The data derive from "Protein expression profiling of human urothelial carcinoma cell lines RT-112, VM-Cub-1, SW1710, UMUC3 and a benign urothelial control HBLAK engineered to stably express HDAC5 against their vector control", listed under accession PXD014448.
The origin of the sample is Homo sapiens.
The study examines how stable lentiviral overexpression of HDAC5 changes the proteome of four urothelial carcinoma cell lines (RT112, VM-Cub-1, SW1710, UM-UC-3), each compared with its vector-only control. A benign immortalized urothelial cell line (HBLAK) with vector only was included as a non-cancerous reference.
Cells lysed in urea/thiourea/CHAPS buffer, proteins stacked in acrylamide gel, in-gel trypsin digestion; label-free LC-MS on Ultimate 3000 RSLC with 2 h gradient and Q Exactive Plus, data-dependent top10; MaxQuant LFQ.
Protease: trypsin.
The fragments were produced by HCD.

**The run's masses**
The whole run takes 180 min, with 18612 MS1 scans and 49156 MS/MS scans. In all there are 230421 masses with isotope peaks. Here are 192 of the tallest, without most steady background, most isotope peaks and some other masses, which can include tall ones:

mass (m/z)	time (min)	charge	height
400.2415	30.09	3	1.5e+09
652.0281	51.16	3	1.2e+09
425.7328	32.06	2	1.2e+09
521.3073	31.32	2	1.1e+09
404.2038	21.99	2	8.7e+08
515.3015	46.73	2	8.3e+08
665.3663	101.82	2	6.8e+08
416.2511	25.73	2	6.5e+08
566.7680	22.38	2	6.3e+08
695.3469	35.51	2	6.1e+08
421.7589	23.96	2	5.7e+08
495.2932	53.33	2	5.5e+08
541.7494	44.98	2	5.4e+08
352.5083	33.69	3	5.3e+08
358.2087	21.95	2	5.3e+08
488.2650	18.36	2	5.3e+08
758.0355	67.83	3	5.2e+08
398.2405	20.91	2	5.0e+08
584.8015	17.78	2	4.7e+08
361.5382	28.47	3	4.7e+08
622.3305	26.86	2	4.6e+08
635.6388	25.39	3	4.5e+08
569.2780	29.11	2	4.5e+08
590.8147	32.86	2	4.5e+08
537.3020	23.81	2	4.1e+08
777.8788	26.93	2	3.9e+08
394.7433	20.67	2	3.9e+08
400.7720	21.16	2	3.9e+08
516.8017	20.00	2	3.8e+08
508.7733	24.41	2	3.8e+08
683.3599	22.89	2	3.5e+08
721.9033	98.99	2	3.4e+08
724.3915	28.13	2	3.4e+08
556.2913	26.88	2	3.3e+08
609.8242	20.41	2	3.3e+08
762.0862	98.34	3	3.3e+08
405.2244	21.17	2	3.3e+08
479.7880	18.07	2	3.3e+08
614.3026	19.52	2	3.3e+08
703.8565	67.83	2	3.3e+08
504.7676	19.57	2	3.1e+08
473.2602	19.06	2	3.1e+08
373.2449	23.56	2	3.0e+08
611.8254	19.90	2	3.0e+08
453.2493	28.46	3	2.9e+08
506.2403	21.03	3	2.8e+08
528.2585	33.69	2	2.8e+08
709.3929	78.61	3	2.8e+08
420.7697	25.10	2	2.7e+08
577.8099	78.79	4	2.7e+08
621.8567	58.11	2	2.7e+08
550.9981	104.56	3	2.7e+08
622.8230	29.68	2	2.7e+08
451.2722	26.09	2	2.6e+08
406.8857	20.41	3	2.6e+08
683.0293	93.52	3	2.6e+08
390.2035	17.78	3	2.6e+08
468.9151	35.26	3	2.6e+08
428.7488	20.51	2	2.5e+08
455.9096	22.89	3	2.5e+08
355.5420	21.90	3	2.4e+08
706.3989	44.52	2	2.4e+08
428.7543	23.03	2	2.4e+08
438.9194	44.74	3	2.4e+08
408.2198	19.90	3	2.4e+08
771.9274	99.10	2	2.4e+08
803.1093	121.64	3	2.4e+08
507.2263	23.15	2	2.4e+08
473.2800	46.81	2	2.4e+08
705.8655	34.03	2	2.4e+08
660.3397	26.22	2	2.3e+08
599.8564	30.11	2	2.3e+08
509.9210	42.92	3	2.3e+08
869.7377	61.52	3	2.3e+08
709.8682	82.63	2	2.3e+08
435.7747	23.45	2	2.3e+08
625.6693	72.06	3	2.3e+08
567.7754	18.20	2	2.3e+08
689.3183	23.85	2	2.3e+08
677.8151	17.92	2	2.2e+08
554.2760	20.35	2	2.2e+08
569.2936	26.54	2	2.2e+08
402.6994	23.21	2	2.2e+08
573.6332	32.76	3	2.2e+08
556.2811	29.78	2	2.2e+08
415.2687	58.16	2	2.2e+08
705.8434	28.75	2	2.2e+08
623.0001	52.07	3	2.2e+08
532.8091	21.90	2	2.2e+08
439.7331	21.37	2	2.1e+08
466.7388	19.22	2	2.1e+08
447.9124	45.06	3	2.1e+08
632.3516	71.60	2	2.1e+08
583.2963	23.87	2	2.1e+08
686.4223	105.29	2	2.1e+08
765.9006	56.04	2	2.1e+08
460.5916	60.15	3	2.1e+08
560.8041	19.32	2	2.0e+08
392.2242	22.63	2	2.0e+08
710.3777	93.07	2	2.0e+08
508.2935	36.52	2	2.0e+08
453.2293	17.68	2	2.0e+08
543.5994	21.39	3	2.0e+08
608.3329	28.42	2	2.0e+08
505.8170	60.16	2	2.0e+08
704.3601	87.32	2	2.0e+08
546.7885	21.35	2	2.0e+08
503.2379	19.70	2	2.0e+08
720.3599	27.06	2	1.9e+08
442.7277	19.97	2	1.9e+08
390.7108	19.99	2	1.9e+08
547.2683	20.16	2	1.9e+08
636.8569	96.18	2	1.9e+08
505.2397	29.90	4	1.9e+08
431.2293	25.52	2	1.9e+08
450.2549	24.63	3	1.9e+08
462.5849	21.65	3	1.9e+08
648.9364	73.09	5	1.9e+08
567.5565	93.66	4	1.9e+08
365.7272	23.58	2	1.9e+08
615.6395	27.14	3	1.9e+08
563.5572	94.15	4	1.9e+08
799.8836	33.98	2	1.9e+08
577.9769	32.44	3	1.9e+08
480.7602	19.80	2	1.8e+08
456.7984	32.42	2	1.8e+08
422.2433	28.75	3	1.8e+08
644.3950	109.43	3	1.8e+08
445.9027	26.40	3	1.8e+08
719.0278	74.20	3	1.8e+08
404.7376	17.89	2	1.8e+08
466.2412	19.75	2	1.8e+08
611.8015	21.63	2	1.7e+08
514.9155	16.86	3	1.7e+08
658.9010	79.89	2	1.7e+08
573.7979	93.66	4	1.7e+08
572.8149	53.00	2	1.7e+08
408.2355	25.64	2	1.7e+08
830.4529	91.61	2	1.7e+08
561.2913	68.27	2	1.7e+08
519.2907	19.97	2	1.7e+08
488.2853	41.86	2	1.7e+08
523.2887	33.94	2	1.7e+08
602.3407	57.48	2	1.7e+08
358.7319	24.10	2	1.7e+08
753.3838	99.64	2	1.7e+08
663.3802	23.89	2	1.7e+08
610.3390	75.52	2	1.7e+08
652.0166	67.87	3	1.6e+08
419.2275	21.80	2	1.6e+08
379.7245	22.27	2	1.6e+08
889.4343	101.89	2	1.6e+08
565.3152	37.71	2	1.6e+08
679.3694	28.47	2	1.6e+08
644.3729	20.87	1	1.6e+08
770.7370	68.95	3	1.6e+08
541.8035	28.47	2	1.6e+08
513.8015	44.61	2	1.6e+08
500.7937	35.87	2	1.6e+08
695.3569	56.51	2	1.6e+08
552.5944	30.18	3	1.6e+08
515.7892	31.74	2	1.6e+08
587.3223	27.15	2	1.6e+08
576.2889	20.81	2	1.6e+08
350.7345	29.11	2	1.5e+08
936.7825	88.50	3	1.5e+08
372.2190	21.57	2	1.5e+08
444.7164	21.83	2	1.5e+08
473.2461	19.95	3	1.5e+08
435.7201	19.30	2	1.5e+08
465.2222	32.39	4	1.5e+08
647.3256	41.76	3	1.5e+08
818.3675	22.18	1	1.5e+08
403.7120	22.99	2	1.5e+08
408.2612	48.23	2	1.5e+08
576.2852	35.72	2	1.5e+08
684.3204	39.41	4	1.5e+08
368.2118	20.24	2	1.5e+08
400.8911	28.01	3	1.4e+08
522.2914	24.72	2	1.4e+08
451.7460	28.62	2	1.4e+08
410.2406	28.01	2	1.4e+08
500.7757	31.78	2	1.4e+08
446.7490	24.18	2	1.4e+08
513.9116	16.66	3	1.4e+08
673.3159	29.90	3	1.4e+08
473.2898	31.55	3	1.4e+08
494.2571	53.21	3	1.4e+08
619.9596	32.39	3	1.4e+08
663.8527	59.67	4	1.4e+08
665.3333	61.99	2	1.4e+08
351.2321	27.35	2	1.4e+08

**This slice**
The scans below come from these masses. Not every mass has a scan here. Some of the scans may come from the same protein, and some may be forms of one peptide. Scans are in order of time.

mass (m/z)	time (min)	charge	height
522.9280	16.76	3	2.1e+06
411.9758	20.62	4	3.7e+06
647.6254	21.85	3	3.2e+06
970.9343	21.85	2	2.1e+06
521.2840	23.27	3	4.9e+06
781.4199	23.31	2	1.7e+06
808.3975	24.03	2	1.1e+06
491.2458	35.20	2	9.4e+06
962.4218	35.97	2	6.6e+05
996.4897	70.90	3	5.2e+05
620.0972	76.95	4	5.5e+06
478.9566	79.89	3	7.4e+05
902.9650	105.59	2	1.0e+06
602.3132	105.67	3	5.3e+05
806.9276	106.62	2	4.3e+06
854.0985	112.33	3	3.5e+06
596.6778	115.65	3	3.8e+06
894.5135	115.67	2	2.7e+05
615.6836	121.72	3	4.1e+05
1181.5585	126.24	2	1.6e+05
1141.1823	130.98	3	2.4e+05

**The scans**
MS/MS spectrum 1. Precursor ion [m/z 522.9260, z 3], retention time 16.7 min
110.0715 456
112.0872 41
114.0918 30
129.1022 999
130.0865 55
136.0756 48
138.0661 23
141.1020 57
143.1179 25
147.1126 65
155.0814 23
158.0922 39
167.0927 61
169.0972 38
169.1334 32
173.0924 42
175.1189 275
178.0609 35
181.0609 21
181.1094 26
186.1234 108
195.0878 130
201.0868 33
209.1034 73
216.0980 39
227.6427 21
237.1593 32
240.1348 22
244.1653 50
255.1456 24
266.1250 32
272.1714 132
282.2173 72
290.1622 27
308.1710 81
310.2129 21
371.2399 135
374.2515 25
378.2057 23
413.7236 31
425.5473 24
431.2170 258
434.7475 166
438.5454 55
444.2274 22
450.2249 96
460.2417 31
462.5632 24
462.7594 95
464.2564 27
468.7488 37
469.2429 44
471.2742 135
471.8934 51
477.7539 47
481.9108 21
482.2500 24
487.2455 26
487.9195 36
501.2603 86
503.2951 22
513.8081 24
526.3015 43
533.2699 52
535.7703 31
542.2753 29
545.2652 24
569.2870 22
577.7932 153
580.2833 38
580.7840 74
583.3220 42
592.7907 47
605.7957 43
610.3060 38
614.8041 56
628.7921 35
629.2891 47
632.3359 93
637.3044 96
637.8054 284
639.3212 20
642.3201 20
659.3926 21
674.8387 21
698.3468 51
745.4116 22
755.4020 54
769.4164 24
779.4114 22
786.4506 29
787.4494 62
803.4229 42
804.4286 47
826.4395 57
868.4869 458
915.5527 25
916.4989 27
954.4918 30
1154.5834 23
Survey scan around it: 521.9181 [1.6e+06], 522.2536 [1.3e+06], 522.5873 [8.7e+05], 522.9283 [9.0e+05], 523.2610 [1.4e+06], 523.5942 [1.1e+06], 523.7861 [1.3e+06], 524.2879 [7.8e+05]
Peak annotations: 147.1126 y1; 216.0980 b2; 954.4918 b8; 477.7539 b8^2; 542.2753 b9^2; 1154.5834 b10; 577.7932 b10^2; 130.0865 y1-NH3; 468.7488 b8-H2O^2; 469.2429 b8-NH3^2; 533.2699 b9-H2O^2; 569.2870 b10-NH3^2; 637.3044 b11-H2O^2; 637.8054 b11-NH3^2; 110.0715 imm. H
Peptide: SQHIKSC[Carbamidomethyl]IEAHEK
Estimated probability: 70%
Alternatives: something else 30%
From: E3 ubiquitin-protein ligase makorin-1 (MKRN1, Q9UHC7), if the peptide is right

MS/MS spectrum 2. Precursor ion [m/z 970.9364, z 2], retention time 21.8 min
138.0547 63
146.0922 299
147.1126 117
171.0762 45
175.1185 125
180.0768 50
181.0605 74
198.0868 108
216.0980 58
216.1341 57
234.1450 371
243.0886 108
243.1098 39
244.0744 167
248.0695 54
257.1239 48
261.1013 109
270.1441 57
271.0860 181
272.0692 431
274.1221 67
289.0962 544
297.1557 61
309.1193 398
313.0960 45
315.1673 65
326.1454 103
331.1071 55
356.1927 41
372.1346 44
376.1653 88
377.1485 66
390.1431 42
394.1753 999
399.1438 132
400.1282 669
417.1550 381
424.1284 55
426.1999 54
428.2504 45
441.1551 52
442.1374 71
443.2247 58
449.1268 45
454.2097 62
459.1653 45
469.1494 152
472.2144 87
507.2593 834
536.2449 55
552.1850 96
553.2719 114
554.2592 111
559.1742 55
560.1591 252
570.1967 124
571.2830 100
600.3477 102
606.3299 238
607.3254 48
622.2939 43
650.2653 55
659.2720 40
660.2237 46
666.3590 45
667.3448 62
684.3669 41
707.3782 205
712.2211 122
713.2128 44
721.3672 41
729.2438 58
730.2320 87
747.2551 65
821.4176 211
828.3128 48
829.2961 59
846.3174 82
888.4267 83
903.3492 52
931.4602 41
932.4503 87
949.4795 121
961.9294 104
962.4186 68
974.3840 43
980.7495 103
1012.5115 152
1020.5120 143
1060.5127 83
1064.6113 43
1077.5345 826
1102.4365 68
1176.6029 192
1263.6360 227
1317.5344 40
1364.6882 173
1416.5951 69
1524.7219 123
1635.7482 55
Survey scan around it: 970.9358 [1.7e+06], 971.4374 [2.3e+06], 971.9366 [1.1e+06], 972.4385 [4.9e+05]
Peak annotations: 147.1126 y1; 234.1450 y2; 394.1753 y3; 507.2593 y4; 606.3299 y5; 707.3782 y6; 821.4176 y7; 949.4795 y8; 1020.5120 y9; 1077.5345 y10; 1176.6029 y11; 1263.6360 y12; 1364.6882 y13; 1524.7219 y14; 289.0962 b2; 417.1550 b3; 216.1341 y2-H2O; 376.1653 y3-H2O; 377.1485 y3-NH3; 931.4602 y8-H2O; 932.4503 y8-NH3; 1060.5127 y10-NH3; 1635.7482 y15-NH3; 271.0860 b2-H2O; 272.0692 b2-NH3; 399.1438 b3-H2O; 400.1282 b3-NH3; 559.1742 b4-H2O; 560.1591 b4-NH3; 660.2237 b5-H2O; 747.2551 b6-H2O; 846.3174 b7-H2O; 903.3492 b8-H2O; 974.3840 b9-H2O; 1102.4365 b10-H2O; 1317.5344 b12-H2O; 1416.5951 b13-H2O; 261.1013 a2; 961.9294 precursor-H2O^2; 962.4186 precursor-NH3^2; 198.0868 int. NT-H2O; 216.0980 int. NT; 243.1098 int. QN; 248.0695 int. C[Carbamidomethyl]S; 257.1239 int. GAQ; 274.1221 int. IC[Carbamidomethyl]; 297.1557 int. NTV-H2O; 315.1673 int. NTV; 356.1927 int. VGAQ; 372.1346 int. QC[Carbamidomethyl]T-H2O; 390.1431 int. QC[Carbamidomethyl]T; 428.2504 int. NTVI; 443.2247 int. QNTV; 449.1268 int. C[Carbamidomethyl]QC[Carbamidomethyl]
Peptide: QC[Carbamidomethyl]QC[Carbamidomethyl]TSVGAQNTVIC[Carbamidomethyl]SK
Estimated probability: 99%
From: Epithelial cell adhesion molecule (EPCAM, P16422)

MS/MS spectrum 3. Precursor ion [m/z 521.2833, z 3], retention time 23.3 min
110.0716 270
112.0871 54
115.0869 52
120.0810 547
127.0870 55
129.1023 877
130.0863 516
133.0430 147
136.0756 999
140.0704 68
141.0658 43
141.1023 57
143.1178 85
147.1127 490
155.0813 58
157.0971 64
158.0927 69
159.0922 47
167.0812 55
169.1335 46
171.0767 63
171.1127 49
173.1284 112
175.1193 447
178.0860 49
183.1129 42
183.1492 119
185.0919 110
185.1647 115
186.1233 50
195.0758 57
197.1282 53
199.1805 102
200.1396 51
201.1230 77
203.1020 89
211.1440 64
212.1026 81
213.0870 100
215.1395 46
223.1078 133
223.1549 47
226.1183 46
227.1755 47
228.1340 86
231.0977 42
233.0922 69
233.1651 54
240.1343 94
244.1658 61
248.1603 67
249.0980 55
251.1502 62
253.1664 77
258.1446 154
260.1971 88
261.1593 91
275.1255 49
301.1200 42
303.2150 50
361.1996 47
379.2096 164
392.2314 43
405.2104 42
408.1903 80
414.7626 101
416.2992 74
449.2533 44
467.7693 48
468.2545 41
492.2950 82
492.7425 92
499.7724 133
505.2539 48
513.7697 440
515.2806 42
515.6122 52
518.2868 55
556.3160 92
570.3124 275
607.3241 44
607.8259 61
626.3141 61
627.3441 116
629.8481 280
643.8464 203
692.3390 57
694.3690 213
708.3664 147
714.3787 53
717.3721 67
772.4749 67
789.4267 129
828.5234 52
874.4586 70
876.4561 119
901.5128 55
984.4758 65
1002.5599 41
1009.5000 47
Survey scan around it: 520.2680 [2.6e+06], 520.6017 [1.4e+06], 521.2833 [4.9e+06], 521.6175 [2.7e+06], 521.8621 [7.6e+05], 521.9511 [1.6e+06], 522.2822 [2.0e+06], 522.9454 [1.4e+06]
Peak annotations: 147.1127 y1; 468.2545 y7^2; 627.3441 b5; 392.2314 b6^2; 449.2533 b7^2; 513.7697 b8^2; 570.3124 b9^2; 643.8464 b10^2; 708.3664 b11^2; 129.1023 y1-H2O; 130.0863 y1-NH3; 258.1446 y2-H2O; 405.2104 y3-H2O; 253.1664 b2-NH3; 127.0870 b2-NH3^2; 1009.5000 b8-NH3; 505.2539 b8-NH3^2; 515.2806 precursor-H2O^3; 515.6122 precursor-NH3^3; 112.0871 imm. R-NH3; 120.0810 imm. F
Peptide: LRELDRNELFEK
Estimated probability: 99%
From: Dynamin-like GTPase OPA1, mitochondrial (OPA1, O60313)

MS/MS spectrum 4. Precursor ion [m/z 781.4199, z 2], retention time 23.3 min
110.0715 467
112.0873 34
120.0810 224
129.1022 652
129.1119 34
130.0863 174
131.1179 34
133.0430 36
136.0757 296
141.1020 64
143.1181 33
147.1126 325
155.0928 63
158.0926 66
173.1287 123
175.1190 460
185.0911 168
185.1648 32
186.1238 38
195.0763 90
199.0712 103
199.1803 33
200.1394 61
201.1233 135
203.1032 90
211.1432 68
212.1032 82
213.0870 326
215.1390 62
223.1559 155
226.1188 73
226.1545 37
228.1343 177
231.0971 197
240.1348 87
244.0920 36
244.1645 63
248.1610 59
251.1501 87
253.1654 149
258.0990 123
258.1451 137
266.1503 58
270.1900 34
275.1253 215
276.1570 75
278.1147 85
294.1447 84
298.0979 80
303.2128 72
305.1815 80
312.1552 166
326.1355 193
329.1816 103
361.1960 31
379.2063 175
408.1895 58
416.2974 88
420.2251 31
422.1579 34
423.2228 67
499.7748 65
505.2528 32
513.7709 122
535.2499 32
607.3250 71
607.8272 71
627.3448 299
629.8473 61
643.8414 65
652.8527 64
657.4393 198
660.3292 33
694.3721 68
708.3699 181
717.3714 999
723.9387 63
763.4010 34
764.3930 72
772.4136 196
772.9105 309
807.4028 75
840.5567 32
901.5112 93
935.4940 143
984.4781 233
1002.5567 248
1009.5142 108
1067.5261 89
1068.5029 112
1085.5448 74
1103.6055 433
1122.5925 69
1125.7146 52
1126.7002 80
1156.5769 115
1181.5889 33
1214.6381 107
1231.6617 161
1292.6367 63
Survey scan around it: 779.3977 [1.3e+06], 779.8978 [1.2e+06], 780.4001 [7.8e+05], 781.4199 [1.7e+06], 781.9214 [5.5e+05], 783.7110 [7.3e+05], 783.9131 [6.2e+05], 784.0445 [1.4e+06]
The same neutral mass as scan 3, at another charge and at about the same time. The peaks in common include that scan's b5, b8^2, b10^2, b11^2 and y1.
Peak annotations: 147.1126 y1; 276.1570 y2; 423.2228 y3; 935.4940 y7; 1292.6367 y10; 270.1900 b2; 627.3448 b5; 513.7709 b8^2; 643.8414 b10^2; 708.3699 b11^2; 129.1022 y1-H2O; 130.0863 y1-NH3; 258.1451 y2-H2O; 253.1654 b2-NH3; 1009.5142 b8-NH3; 505.2528 b8-NH3^2; 1122.5925 b9-NH3; 772.4136 precursor-H2O^2; 772.9105 precursor-NH3^2; 112.0873 imm. R-NH3; 120.0810 imm. F; 129.1119 imm. R
Peptide: LRELDRNELFEK
Estimated probability: 99%
From: Dynamin-like GTPase OPA1, mitochondrial (OPA1, O60313)

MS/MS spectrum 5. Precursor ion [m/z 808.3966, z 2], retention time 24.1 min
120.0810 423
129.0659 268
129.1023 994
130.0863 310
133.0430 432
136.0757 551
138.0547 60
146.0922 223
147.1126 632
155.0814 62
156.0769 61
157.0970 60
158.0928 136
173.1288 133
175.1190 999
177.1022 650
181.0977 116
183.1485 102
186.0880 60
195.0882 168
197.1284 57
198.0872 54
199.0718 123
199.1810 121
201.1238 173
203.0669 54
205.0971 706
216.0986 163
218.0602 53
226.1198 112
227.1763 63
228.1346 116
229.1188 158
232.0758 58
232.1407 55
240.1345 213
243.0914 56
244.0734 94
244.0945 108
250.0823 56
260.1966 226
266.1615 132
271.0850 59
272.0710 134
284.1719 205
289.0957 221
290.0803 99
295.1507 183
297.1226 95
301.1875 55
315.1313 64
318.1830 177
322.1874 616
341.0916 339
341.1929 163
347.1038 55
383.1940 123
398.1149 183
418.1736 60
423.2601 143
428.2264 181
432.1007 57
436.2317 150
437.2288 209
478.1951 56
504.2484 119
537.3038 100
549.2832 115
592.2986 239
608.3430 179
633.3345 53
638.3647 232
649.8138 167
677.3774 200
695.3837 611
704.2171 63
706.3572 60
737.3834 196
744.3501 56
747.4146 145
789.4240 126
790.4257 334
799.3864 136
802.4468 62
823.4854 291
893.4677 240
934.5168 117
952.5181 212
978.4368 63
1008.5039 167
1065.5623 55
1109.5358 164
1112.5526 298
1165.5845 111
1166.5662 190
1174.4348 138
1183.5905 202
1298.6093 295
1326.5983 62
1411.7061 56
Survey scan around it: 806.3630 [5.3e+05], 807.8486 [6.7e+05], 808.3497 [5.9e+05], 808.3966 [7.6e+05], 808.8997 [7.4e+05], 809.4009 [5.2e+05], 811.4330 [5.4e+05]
Peak annotations: 147.1126 y1; 284.1719 y2; 341.1929 y3; 428.2264 y4; 638.3647 y6; 695.3837 y7; 823.4854 y8; 952.5181 y9; 1112.5526 y10; 1183.5905 y11; 592.2986 y11^2; 1298.6093 y12; 649.8138 y12^2; 1411.7061 y13; 706.3572 y13^2; 205.0971 b2; 318.1830 b3; 504.2484 b5; 978.4368 b9; 129.1023 y1-H2O; 130.0863 y1-NH3; 266.1615 y2-H2O; 677.3774 y7-H2O; 934.5168 y9-H2O; 1165.5845 y11-H2O; 1166.5662 y11-NH3; 177.1022 a2; 799.3864 precursor-H2O^2; 347.1038 int. DAC[Carbamidomethyl]; 418.1736 int. C[Carbamidomethyl]EK; 120.0810 imm. F; 133.0430 imm. C(cam)
Peptide: GFLDAC[Carbamidomethyl]EKGPLSGHK
Estimated probability: 99%
From: Elongation factor G, mitochondrial (GFM1, Q96RP9)

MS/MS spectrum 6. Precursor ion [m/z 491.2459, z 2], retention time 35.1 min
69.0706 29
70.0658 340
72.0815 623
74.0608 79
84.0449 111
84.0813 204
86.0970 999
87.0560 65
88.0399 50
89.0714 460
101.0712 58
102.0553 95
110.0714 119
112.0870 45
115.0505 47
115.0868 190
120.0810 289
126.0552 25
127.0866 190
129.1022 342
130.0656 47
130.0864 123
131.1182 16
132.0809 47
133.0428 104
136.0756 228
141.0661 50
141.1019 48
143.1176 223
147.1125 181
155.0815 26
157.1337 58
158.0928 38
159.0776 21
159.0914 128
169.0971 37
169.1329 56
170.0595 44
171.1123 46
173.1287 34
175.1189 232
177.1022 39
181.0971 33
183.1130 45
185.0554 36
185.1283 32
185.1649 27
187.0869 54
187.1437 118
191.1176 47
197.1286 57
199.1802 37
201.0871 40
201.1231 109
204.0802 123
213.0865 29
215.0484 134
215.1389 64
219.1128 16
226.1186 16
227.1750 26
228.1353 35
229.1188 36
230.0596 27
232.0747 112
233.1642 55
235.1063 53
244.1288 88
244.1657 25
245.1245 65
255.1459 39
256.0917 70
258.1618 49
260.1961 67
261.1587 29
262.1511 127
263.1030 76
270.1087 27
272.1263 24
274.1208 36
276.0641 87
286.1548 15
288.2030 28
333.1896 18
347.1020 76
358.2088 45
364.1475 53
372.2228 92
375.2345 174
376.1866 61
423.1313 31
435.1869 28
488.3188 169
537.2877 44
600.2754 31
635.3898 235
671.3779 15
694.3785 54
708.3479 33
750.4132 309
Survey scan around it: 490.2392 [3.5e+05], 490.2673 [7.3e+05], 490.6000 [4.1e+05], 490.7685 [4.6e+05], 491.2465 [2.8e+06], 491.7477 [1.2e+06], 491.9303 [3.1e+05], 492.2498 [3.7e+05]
Peak annotations: 175.1189 y1; 262.1511 y2; 375.2345 y3; 488.3188 y4; 635.3898 y5; 750.4132 y6; 232.0747 b2; 347.1020 b3; 158.0928 y1-NH3; 245.1245 y2-NH3; 358.2088 y3-NH3; 204.0802 a2; 376.1866 int. DFL; 423.1313 int. C[Carbamidomethyl]DF; 86.0970 imm. L/I; 88.0399 imm. D; 112.0870 imm. R-NH3; 120.0810 imm. F; 133.0428 imm. C(cam)
Peptide: AC[Carbamidomethyl]DFLLSR
Estimated probability: 99%
From: Lanosterol synthase (LSS, P48449)

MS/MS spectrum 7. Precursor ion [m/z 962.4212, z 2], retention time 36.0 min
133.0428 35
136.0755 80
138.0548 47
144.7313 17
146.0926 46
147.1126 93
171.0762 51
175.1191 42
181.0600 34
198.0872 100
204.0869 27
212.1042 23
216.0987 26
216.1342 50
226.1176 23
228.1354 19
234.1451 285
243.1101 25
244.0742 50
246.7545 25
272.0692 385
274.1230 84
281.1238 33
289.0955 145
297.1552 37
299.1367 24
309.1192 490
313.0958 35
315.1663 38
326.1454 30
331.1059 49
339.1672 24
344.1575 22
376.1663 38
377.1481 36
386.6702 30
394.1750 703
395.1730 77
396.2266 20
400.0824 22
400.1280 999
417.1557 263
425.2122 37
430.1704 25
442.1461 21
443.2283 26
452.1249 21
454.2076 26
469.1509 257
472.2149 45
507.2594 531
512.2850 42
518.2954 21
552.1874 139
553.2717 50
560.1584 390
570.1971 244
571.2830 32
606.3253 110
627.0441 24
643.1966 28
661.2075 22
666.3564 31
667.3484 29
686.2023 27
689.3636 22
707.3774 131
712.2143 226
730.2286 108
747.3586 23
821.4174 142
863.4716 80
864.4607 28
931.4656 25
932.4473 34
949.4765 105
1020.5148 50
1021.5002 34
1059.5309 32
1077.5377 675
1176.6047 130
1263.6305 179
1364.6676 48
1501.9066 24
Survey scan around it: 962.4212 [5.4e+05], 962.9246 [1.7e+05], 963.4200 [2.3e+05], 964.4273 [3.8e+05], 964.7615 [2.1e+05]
Compared with scan 2, this peptide measures about 17.03 Da lighter. Recurring here: scan 2's y6, y7, y8, y9, y10, y11, y12 and y13. Moved by the same mass: scan 2's b2 to 272.0692, b3 to 400.1280.
Peak annotations: 147.1126 y1; 234.1451 y2; 394.1750 y3; 507.2594 y4; 606.3253 y5; 707.3774 y6; 821.4174 y7; 949.4765 y8; 1020.5148 y9; 1077.5377 y10; 1176.6047 y11; 1263.6305 y12; 1364.6676 y13; 272.0692 b2; 400.1280 b3; 560.1584 b4; 661.2075 b5; 216.1342 y2-H2O; 376.1663 y3-H2O; 377.1481 y3-NH3; 689.3636 y6-H2O; 931.4656 y8-H2O; 932.4473 y8-NH3; 1059.5309 y10-H2O; 643.1966 b5-H2O; 730.2286 b6-H2O; 244.0742 a2; 198.0872 int. NT-H2O; 216.0987 int. NT; 228.1354 int. VGA; 243.1101 int. QN; 274.1230 int. IC[Carbamidomethyl]; 289.0955 int. C[Carbamidomethyl]Q; 297.1552 int. NTV-H2O; 315.1663 int. NTV; 326.1454 int. QNT-H2O; 344.1575 int. QNT; 133.0428 imm. C(cam)
Peptide: [Gln->pyro-Glu]-QC[Carbamidomethyl]QC[Carbamidomethyl]TSVGAQNTVIC[Carbamidomethyl]SK
Estimated probability: 99%
From: Epithelial cell adhesion molecule (EPCAM, P16422)

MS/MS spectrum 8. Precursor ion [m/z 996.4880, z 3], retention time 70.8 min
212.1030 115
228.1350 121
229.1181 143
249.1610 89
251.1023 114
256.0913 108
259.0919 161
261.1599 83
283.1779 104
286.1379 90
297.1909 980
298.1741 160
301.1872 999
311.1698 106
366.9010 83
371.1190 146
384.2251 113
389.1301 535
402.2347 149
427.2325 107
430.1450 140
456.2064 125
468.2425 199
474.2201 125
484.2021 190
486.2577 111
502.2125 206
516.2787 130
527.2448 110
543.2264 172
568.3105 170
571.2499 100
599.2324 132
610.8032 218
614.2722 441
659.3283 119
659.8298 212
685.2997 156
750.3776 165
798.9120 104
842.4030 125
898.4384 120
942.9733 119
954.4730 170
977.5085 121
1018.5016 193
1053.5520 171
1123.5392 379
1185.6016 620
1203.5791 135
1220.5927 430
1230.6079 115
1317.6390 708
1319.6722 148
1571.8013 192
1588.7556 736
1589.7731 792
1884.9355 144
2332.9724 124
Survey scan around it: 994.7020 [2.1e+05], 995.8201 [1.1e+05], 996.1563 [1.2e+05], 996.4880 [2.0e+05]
Peak annotations: 261.1599 y2; 1230.6079 y10; 1317.6390 y11; 659.3283 y11^2; 212.1030 b3; 1884.9355 b18; 942.9733 b18^2; 427.2325 y4-H2O; 659.8298 y11^2+i
Peptide: GPGRPRTDGENVFTGQSKIYSYMSPNK selected as M+1
Estimated probability: 40%
Alternatives: something else 60%
From: N-lysine methyltransferase KMT5A (KMT5A, Q9NQR1), if the peptide is right

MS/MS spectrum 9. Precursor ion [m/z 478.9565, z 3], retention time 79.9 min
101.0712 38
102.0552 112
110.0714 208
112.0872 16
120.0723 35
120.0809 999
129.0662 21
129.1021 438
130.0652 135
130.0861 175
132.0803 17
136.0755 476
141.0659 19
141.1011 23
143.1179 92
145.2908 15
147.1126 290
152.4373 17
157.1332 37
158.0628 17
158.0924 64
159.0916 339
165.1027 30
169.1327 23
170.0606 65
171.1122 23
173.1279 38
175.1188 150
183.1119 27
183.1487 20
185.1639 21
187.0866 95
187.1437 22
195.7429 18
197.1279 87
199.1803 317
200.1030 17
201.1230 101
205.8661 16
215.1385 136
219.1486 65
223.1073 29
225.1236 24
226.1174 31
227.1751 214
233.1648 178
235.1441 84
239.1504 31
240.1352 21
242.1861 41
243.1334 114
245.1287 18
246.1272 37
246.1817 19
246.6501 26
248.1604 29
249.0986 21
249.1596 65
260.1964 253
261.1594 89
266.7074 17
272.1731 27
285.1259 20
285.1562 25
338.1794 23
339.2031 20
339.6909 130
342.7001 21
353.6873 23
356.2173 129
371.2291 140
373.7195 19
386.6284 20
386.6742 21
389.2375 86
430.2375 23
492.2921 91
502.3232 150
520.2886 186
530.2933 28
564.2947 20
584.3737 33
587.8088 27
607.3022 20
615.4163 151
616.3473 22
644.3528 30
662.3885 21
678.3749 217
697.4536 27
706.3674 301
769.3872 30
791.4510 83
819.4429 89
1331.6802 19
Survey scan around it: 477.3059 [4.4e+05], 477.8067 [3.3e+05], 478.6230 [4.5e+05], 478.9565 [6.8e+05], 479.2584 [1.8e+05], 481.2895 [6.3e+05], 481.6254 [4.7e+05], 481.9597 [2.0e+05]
Peak annotations: 147.1126 y1; 260.1964 y2; 389.2375 y3; 502.3232 y4; 520.2886 b4; 706.3674 b5; 353.6873 b5^2; 819.4429 b6; 129.1021 y1-H2O; 130.0861 y1-NH3; 242.1861 y2-H2O; 371.2291 y3-H2O; 239.1504 b2-NH3; 120.0809 b2-NH3^2; 492.2921 a4; 678.3749 a5; 791.4510 a6; 199.1803 int. II-CO; 215.1385 int. IE-CO; 225.1236 int. IE-H2O; 227.1751 int. II; 243.1334 int. IE; 356.2173 int. IIE; 607.3022 int. RTYW; 102.0552 imm. E; 112.0872 imm. R-NH3; 136.0755 imm. Y; 159.0916 imm. W
Peptide: VRTYWIIIELK selected as M+1
Estimated probability: 99%
From: Epithelial cell adhesion molecule (EPCAM, P16422)

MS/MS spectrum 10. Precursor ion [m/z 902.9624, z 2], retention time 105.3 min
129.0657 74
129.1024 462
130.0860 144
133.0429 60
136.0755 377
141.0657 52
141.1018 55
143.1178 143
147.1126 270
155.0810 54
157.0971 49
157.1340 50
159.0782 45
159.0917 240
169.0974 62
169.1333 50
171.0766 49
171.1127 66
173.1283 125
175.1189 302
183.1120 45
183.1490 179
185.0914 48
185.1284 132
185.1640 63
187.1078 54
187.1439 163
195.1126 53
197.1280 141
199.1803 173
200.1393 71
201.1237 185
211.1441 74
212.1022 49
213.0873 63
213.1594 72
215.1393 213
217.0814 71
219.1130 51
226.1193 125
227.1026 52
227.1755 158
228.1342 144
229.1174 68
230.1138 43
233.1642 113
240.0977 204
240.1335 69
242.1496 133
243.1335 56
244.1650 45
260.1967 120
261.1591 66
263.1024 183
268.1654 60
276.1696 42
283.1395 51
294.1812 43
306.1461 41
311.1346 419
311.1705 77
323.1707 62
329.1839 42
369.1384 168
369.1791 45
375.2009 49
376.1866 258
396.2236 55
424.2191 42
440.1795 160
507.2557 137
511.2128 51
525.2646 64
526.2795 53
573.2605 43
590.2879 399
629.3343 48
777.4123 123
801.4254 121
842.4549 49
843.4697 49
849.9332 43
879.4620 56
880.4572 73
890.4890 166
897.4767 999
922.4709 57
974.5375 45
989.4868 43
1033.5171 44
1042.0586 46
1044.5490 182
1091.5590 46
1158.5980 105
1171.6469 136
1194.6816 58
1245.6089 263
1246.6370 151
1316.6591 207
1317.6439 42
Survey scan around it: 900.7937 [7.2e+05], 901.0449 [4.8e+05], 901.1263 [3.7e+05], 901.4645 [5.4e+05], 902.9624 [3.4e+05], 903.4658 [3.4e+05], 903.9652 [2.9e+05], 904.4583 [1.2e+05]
Peak annotations: 175.1189 y1; 590.2879 y6; 897.4767 y9; 1044.5490 y10; 1158.5980 y11; 1245.6089 y12; 1316.6591 y13; 263.1024 b2; 376.1866 b3; 573.2605 y6-NH3; 879.4620 y9-H2O; 880.4572 y9-NH3; 629.3343 b6-H2O; 268.1654 int. LPG
Peptide: FDLLASNFPPLPGSSSR
Estimated probability: 99%
From: La-related protein 4 (LARP4, Q71RC2)

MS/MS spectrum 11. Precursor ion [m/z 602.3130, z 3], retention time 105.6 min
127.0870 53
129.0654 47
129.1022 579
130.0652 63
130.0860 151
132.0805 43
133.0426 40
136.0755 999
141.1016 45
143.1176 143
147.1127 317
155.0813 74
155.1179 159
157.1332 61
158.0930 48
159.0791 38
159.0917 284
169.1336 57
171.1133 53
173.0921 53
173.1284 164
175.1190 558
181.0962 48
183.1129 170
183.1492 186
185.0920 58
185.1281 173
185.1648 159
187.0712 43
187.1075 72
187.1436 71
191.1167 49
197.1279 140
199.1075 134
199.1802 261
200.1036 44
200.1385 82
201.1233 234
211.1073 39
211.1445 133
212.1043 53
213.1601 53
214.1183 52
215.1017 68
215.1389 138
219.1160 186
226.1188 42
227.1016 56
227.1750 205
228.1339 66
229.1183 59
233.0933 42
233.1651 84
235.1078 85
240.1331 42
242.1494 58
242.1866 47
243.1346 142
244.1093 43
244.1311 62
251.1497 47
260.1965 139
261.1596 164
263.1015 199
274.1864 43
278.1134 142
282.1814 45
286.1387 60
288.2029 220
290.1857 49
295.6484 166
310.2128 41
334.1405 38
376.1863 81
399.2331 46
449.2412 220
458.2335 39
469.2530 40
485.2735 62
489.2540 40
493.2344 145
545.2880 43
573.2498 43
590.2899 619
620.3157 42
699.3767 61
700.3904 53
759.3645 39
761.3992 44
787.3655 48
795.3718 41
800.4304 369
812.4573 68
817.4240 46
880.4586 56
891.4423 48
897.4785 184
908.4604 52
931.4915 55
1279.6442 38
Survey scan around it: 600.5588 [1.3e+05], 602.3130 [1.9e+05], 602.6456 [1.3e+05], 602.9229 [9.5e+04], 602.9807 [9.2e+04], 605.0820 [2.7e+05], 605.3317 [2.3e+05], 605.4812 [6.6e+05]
Same neutral mass as scan 10, at another charge and at about the same time. Recurring here: that scan's b2, b3, y1, y6 and y9.
Peak annotations: 175.1190 y1; 493.2344 y5; 590.2899 y6; 295.6484 y6^2; 800.4304 y8; 897.4785 y9; 449.2412 y9^2; 263.1015 b2; 376.1863 b3; 908.4604 b8; 158.0930 y1-NH3; 880.4586 y9-NH3; 235.1078 a2
Peptide: FDLLASNFPPLPGSSSR
Estimated probability: 90%
From: La-related protein 4 (LARP4, Q71RC2)

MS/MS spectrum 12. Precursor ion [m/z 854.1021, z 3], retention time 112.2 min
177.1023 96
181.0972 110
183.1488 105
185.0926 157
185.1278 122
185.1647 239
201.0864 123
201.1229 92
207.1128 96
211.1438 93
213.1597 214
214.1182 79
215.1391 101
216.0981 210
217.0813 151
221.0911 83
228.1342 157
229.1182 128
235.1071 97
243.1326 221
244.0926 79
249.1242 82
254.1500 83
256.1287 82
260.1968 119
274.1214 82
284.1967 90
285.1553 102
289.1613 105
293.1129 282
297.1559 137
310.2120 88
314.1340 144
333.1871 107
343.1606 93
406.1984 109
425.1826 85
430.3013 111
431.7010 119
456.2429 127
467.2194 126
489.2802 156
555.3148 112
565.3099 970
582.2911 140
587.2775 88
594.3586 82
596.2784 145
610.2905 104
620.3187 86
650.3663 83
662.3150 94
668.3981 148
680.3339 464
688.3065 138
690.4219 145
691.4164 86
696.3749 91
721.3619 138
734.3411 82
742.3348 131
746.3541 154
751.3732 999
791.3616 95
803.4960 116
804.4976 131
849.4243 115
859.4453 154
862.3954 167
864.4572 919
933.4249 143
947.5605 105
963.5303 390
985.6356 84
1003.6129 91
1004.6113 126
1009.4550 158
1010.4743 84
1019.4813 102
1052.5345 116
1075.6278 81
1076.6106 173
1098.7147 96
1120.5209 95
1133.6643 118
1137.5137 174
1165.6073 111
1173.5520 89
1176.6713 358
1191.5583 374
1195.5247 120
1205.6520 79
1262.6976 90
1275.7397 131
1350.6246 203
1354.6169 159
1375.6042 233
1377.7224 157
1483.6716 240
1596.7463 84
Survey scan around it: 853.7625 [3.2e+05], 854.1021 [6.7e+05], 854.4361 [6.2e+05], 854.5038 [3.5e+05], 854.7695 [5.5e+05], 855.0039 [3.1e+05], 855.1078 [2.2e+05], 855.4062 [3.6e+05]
Peak annotations: 289.1613 y2; 489.2802 y4; 620.3187 y5; 721.3619 y6; 849.4243 y7; 1009.4550 y8; 1137.5137 y9; 1350.6246 y12; 213.1597 b2; 456.2429 b5; 555.3148 b6; 668.3981 b7; 185.1647 a2
Peptide: VLDGAVLVLC[Carbamidomethyl]AVGGVQC[Carbamidomethyl]QTMTVNR
Estimated probability: 90%
From: Elongation factor G, mitochondrial (GFM1, Q96RP9)
Likely co-fragmented peptide: YGLFQHIC[Carbamidomethyl]TAYELVLADGSFVR, 3+, precursor 853.76. Ions: 221.0911 b2; 565.3099 y5; 680.3339 y6; 751.3732 y7; 859.4453 b7; 864.4572 y8; 963.5303 y9; 1019.4813 b8; 1076.6106 y10; 1120.5209 b9; 1191.5583 b10; 1205.6520 y11; 1354.6169 b11; 1483.6716 b12; 1596.7463 b13

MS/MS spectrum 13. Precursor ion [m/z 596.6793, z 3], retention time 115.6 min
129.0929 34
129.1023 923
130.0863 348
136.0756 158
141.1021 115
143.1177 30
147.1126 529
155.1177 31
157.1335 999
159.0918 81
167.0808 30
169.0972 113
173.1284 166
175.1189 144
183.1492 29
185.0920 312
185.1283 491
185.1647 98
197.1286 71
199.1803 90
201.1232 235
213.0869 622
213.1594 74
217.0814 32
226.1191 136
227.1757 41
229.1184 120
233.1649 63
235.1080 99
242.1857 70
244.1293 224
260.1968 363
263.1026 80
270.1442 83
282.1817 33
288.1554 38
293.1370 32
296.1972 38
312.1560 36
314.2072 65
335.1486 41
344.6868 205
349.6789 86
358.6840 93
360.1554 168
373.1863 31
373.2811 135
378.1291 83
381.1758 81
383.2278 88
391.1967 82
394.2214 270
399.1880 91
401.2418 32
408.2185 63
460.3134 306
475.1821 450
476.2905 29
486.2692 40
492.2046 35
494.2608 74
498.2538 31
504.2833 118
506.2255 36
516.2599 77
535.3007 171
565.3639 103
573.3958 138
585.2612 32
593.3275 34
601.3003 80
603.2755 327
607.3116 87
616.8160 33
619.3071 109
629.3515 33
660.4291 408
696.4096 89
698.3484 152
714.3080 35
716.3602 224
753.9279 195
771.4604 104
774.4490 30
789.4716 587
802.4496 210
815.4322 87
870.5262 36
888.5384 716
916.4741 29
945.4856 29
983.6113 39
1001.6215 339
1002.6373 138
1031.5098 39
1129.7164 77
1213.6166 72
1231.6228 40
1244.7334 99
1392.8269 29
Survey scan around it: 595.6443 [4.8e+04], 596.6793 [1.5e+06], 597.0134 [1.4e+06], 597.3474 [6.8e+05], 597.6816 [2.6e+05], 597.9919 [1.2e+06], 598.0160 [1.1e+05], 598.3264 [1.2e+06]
Peak annotations: 147.1126 y1; 260.1968 y2; 373.2811 y3; 460.3134 y4; 573.3958 y5; 660.4291 y6; 789.4716 y7; 888.5384 y8; 1001.6215 y9; 1129.7164 y10; 565.3639 y10^2; 1244.7334 y11; 696.4096 y12^2; 753.9279 y13^2; 802.4496 y14^2; 535.3007 y14^3; 185.1283 b2; 282.1817 b3; 129.1023 y1-H2O; 130.0863 y1-NH3; 242.1857 y2-H2O; 771.4604 y7-H2O; 870.5262 y8-H2O; 983.6113 y9-H2O; 157.1335 a2; 141.1021 int. AP-CO; 169.0972 int. AP; 173.1284 int. SL-CO; 185.0920 int. PD-CO; 185.1647 int. IV-CO; 199.1803 int. LL-CO; 201.1232 int. SL; 213.0869 int. PD; 213.1594 int. IV; 217.0814 int. ES; 227.1757 int. LL; 229.1184 int. VE; 235.1080 int. DF-CO; 244.1293 int. DK; 263.1026 int. DF; 270.1442 int. SLS-H2O; 288.1554 int. SLS; 296.1972 int. LSL-H2O; 314.2072 int. LSL; 360.1554 int. PDF; 378.1291 int. DFD; 391.1967 int. FDK; 401.2418 int. SLSL; 475.1821 int. PDFD; 504.2833 int. FDKI; 506.2255 int. DFDK; 603.2755 int. PDFDK; 716.3602 int. PDFDKI
Peptide: LAPDFDKIVESLSLLK
Estimated probability: 99%
From: Dynamin-like GTPase OPA1, mitochondrial (OPA1, O60313)

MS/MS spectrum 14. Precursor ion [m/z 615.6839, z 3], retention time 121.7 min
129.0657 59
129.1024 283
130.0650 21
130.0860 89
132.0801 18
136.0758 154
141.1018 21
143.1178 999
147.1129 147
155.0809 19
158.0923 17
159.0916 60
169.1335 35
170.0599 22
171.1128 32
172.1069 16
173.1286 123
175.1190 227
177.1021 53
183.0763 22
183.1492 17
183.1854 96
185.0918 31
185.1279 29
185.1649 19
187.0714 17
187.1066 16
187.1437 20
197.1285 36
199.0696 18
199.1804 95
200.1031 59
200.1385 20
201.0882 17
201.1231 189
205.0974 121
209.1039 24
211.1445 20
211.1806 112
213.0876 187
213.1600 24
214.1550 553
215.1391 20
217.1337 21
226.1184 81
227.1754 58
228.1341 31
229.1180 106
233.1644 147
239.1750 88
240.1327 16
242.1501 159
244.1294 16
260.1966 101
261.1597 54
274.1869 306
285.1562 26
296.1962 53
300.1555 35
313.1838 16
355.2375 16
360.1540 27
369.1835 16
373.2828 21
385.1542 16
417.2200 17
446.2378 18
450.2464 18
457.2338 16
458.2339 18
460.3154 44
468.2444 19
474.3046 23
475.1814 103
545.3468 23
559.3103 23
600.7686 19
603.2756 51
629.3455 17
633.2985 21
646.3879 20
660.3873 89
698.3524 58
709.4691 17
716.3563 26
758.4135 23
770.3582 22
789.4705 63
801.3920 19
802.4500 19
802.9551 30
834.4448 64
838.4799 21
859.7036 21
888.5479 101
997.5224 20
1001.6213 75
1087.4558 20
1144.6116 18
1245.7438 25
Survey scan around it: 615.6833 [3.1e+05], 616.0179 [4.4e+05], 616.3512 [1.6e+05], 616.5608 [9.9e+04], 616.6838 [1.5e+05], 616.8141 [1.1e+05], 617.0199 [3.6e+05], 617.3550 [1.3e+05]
Against scan 13, the neutral mass is about 57.01 Da heavier. Shared peaks include that scan's y1, y2, y3, y4, y7, y8, y9 and y14^2.
Peak annotations: 147.1129 y1; 260.1966 y2; 373.2828 y3; 187.1437 y3^2; 460.3154 y4; 789.4705 y7; 888.5479 y8; 1001.6213 y9; 802.4500 y14^2; 171.1128 b1; 242.1501 b2; 129.1024 y1-H2O; 130.0860 y1-NH3; 143.1178 a1; 214.1550 a2; 360.1540 int. PDF; 475.1814 int. PDFD; 603.2756 int. PDFDK; 716.3563 int. PDFDKI; 802.9551 y14^2+i
Peptide: [Carbamidomethyl]-LAPDFDKIVESLSLLK
Estimated probability: 90%
From: Dynamin-like GTPase OPA1, mitochondrial (OPA1, O60313)

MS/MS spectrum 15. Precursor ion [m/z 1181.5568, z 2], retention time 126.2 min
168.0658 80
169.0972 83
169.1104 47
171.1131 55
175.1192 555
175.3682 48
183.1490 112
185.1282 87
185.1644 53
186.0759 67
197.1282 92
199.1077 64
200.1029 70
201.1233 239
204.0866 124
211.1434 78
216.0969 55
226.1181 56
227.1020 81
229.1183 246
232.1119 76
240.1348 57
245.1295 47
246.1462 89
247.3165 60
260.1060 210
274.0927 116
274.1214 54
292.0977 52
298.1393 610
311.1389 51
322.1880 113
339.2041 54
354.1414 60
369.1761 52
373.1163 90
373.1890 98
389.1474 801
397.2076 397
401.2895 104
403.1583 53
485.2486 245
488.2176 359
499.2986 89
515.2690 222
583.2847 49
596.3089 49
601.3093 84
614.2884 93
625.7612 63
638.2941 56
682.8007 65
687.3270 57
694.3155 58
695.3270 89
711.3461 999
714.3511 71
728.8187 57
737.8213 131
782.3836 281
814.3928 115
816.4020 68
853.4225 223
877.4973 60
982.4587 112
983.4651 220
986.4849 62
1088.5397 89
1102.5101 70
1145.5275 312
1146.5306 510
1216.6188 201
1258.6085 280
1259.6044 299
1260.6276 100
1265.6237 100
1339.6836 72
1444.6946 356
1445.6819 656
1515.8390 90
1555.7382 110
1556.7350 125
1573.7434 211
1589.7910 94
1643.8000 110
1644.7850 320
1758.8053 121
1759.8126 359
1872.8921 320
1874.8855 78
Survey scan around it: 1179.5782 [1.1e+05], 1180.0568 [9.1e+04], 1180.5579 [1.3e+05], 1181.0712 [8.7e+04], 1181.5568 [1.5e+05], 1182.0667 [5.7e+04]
Peak annotations: 175.1192 y1; 322.1880 y2; 485.2486 y3; 614.2884 y4; 711.3461 y5; 782.3836 y6; 853.4225 y7; 982.4587 y8; 1145.5275 y9; 1258.6085 y10; 1444.6946 y11; 1573.7434 y12; 1644.7850 y13; 1759.8126 y14; 1872.8921 y15; 986.4849 y16^2; 229.1183 b2; 389.1474 b3; 488.2176 b4; 601.3093 b5; 694.3155 y5-NH3; 1555.7382 y12-H2O; 1556.7350 y12-NH3; 583.2847 b5-H2O; 201.1233 a2; 169.0972 int. AP; 199.1077 int. PE-CO; 227.1020 int. PE; 232.1119 int. C[Carbamidomethyl]V-CO; 240.1348 int. AAP; 260.1060 int. C[Carbamidomethyl]V; 274.1214 int. LC[Carbamidomethyl]; 298.1393 int. APE; 311.1389 int. YF; 369.1761 int. EAAP; 373.1890 int. LC[Carbamidomethyl]V; 983.4651 y8+i; 1146.5306 y9+i; 1259.6044 y10+i
Peptide: DLC[Carbamidomethyl]VIDAQ[Deamidated]WLYEAAPEYFR selected as M+2
Estimated probability: 90%
From: ATP-dependent RNA helicase DHX33 (DHX33, Q9H6R0)

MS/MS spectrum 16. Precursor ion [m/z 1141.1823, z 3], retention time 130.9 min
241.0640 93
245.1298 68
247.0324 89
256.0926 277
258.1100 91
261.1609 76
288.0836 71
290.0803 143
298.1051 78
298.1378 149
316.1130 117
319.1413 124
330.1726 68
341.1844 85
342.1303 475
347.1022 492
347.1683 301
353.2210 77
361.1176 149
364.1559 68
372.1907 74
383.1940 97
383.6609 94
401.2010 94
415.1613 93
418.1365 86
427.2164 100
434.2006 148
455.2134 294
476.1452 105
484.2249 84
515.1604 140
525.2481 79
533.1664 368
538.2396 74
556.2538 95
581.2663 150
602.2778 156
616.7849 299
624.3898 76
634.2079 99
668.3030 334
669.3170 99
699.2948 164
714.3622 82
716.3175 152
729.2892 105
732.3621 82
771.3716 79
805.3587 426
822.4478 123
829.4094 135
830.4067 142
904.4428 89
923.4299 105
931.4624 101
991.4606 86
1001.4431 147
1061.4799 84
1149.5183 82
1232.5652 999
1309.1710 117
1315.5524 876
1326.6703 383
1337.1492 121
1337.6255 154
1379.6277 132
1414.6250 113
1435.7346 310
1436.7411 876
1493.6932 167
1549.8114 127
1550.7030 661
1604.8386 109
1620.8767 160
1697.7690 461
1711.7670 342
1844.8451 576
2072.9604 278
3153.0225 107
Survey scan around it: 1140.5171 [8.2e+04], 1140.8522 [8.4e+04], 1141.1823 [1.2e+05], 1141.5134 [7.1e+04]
Peak annotations: none
Peptide: none found

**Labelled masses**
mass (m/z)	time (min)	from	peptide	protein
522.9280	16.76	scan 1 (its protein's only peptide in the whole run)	SQHIKSC[Carbamidomethyl]IEAHEK (uncertain)	MKRN1, if the peptide is right (rests on one peptide)
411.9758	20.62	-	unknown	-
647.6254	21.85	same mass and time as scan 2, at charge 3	QC[Carbamidomethyl]QC[Carbamidomethyl]TSVGAQNTVIC[Carbamidomethyl]SK	EPCAM
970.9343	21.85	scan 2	QC[Carbamidomethyl]QC[Carbamidomethyl]TSVGAQNTVIC[Carbamidomethyl]SK	EPCAM
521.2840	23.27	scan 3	LRELDRNELFEK	OPA1
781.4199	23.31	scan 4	LRELDRNELFEK	OPA1
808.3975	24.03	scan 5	GFLDAC[Carbamidomethyl]EKGPLSGHK	GFM1
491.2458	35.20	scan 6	AC[Carbamidomethyl]DFLLSR	LSS
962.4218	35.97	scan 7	[Gln->pyro-Glu]-QC[Carbamidomethyl]QC[Carbamidomethyl]TSVGAQNTVIC[Carbamidomethyl]SK	EPCAM
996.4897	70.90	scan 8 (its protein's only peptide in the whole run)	GPGRPRTDGENVFTGQSKIYSYMSPNK selected as M+1 (only a guess)	KMT5A, if the peptide is right (rests on one peptide)
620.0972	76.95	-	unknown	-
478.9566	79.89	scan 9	VRTYWIIIELK selected as M+1	EPCAM
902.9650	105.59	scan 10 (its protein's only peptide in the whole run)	FDLLASNFPPLPGSSSR	LARP4 (rests on one peptide)
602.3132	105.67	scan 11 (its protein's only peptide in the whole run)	FDLLASNFPPLPGSSSR	LARP4 (rests on one peptide)
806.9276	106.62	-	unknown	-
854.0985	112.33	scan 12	VLDGAVLVLC[Carbamidomethyl]AVGGVQC[Carbamidomethyl]QTMTVNR	GFM1
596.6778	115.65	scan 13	LAPDFDKIVESLSLLK	OPA1
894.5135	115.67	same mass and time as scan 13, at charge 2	LAPDFDKIVESLSLLK	OPA1
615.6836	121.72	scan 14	[Carbamidomethyl]-LAPDFDKIVESLSLLK	OPA1
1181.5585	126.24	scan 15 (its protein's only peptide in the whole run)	DLC[Carbamidomethyl]VIDAQ[Deamidated]WLYEAAPEYFR selected as M+2	DHX33 (rests on one peptide)
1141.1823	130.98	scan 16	unknown	-

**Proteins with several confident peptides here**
- Scans 2, 7 and 9: 2 peptides of Epithelial cell adhesion molecule (EPCAM, P16422). These scans cover residues 45-61 and 139-149 of its 314 residues.
- Scans 3, 4, 13 and 14: 2 peptides of Dynamin-like GTPase OPA1, mitochondrial (OPA1, O60313). These scans cover residues 165-180 and 585-596 of its 960 residues.
- Scans 5 and 12: 2 peptides of Elongation factor G, mitochondrial (GFM1, Q96RP9). These scans cover residues 137-160 and 589-603 of its 751 residues.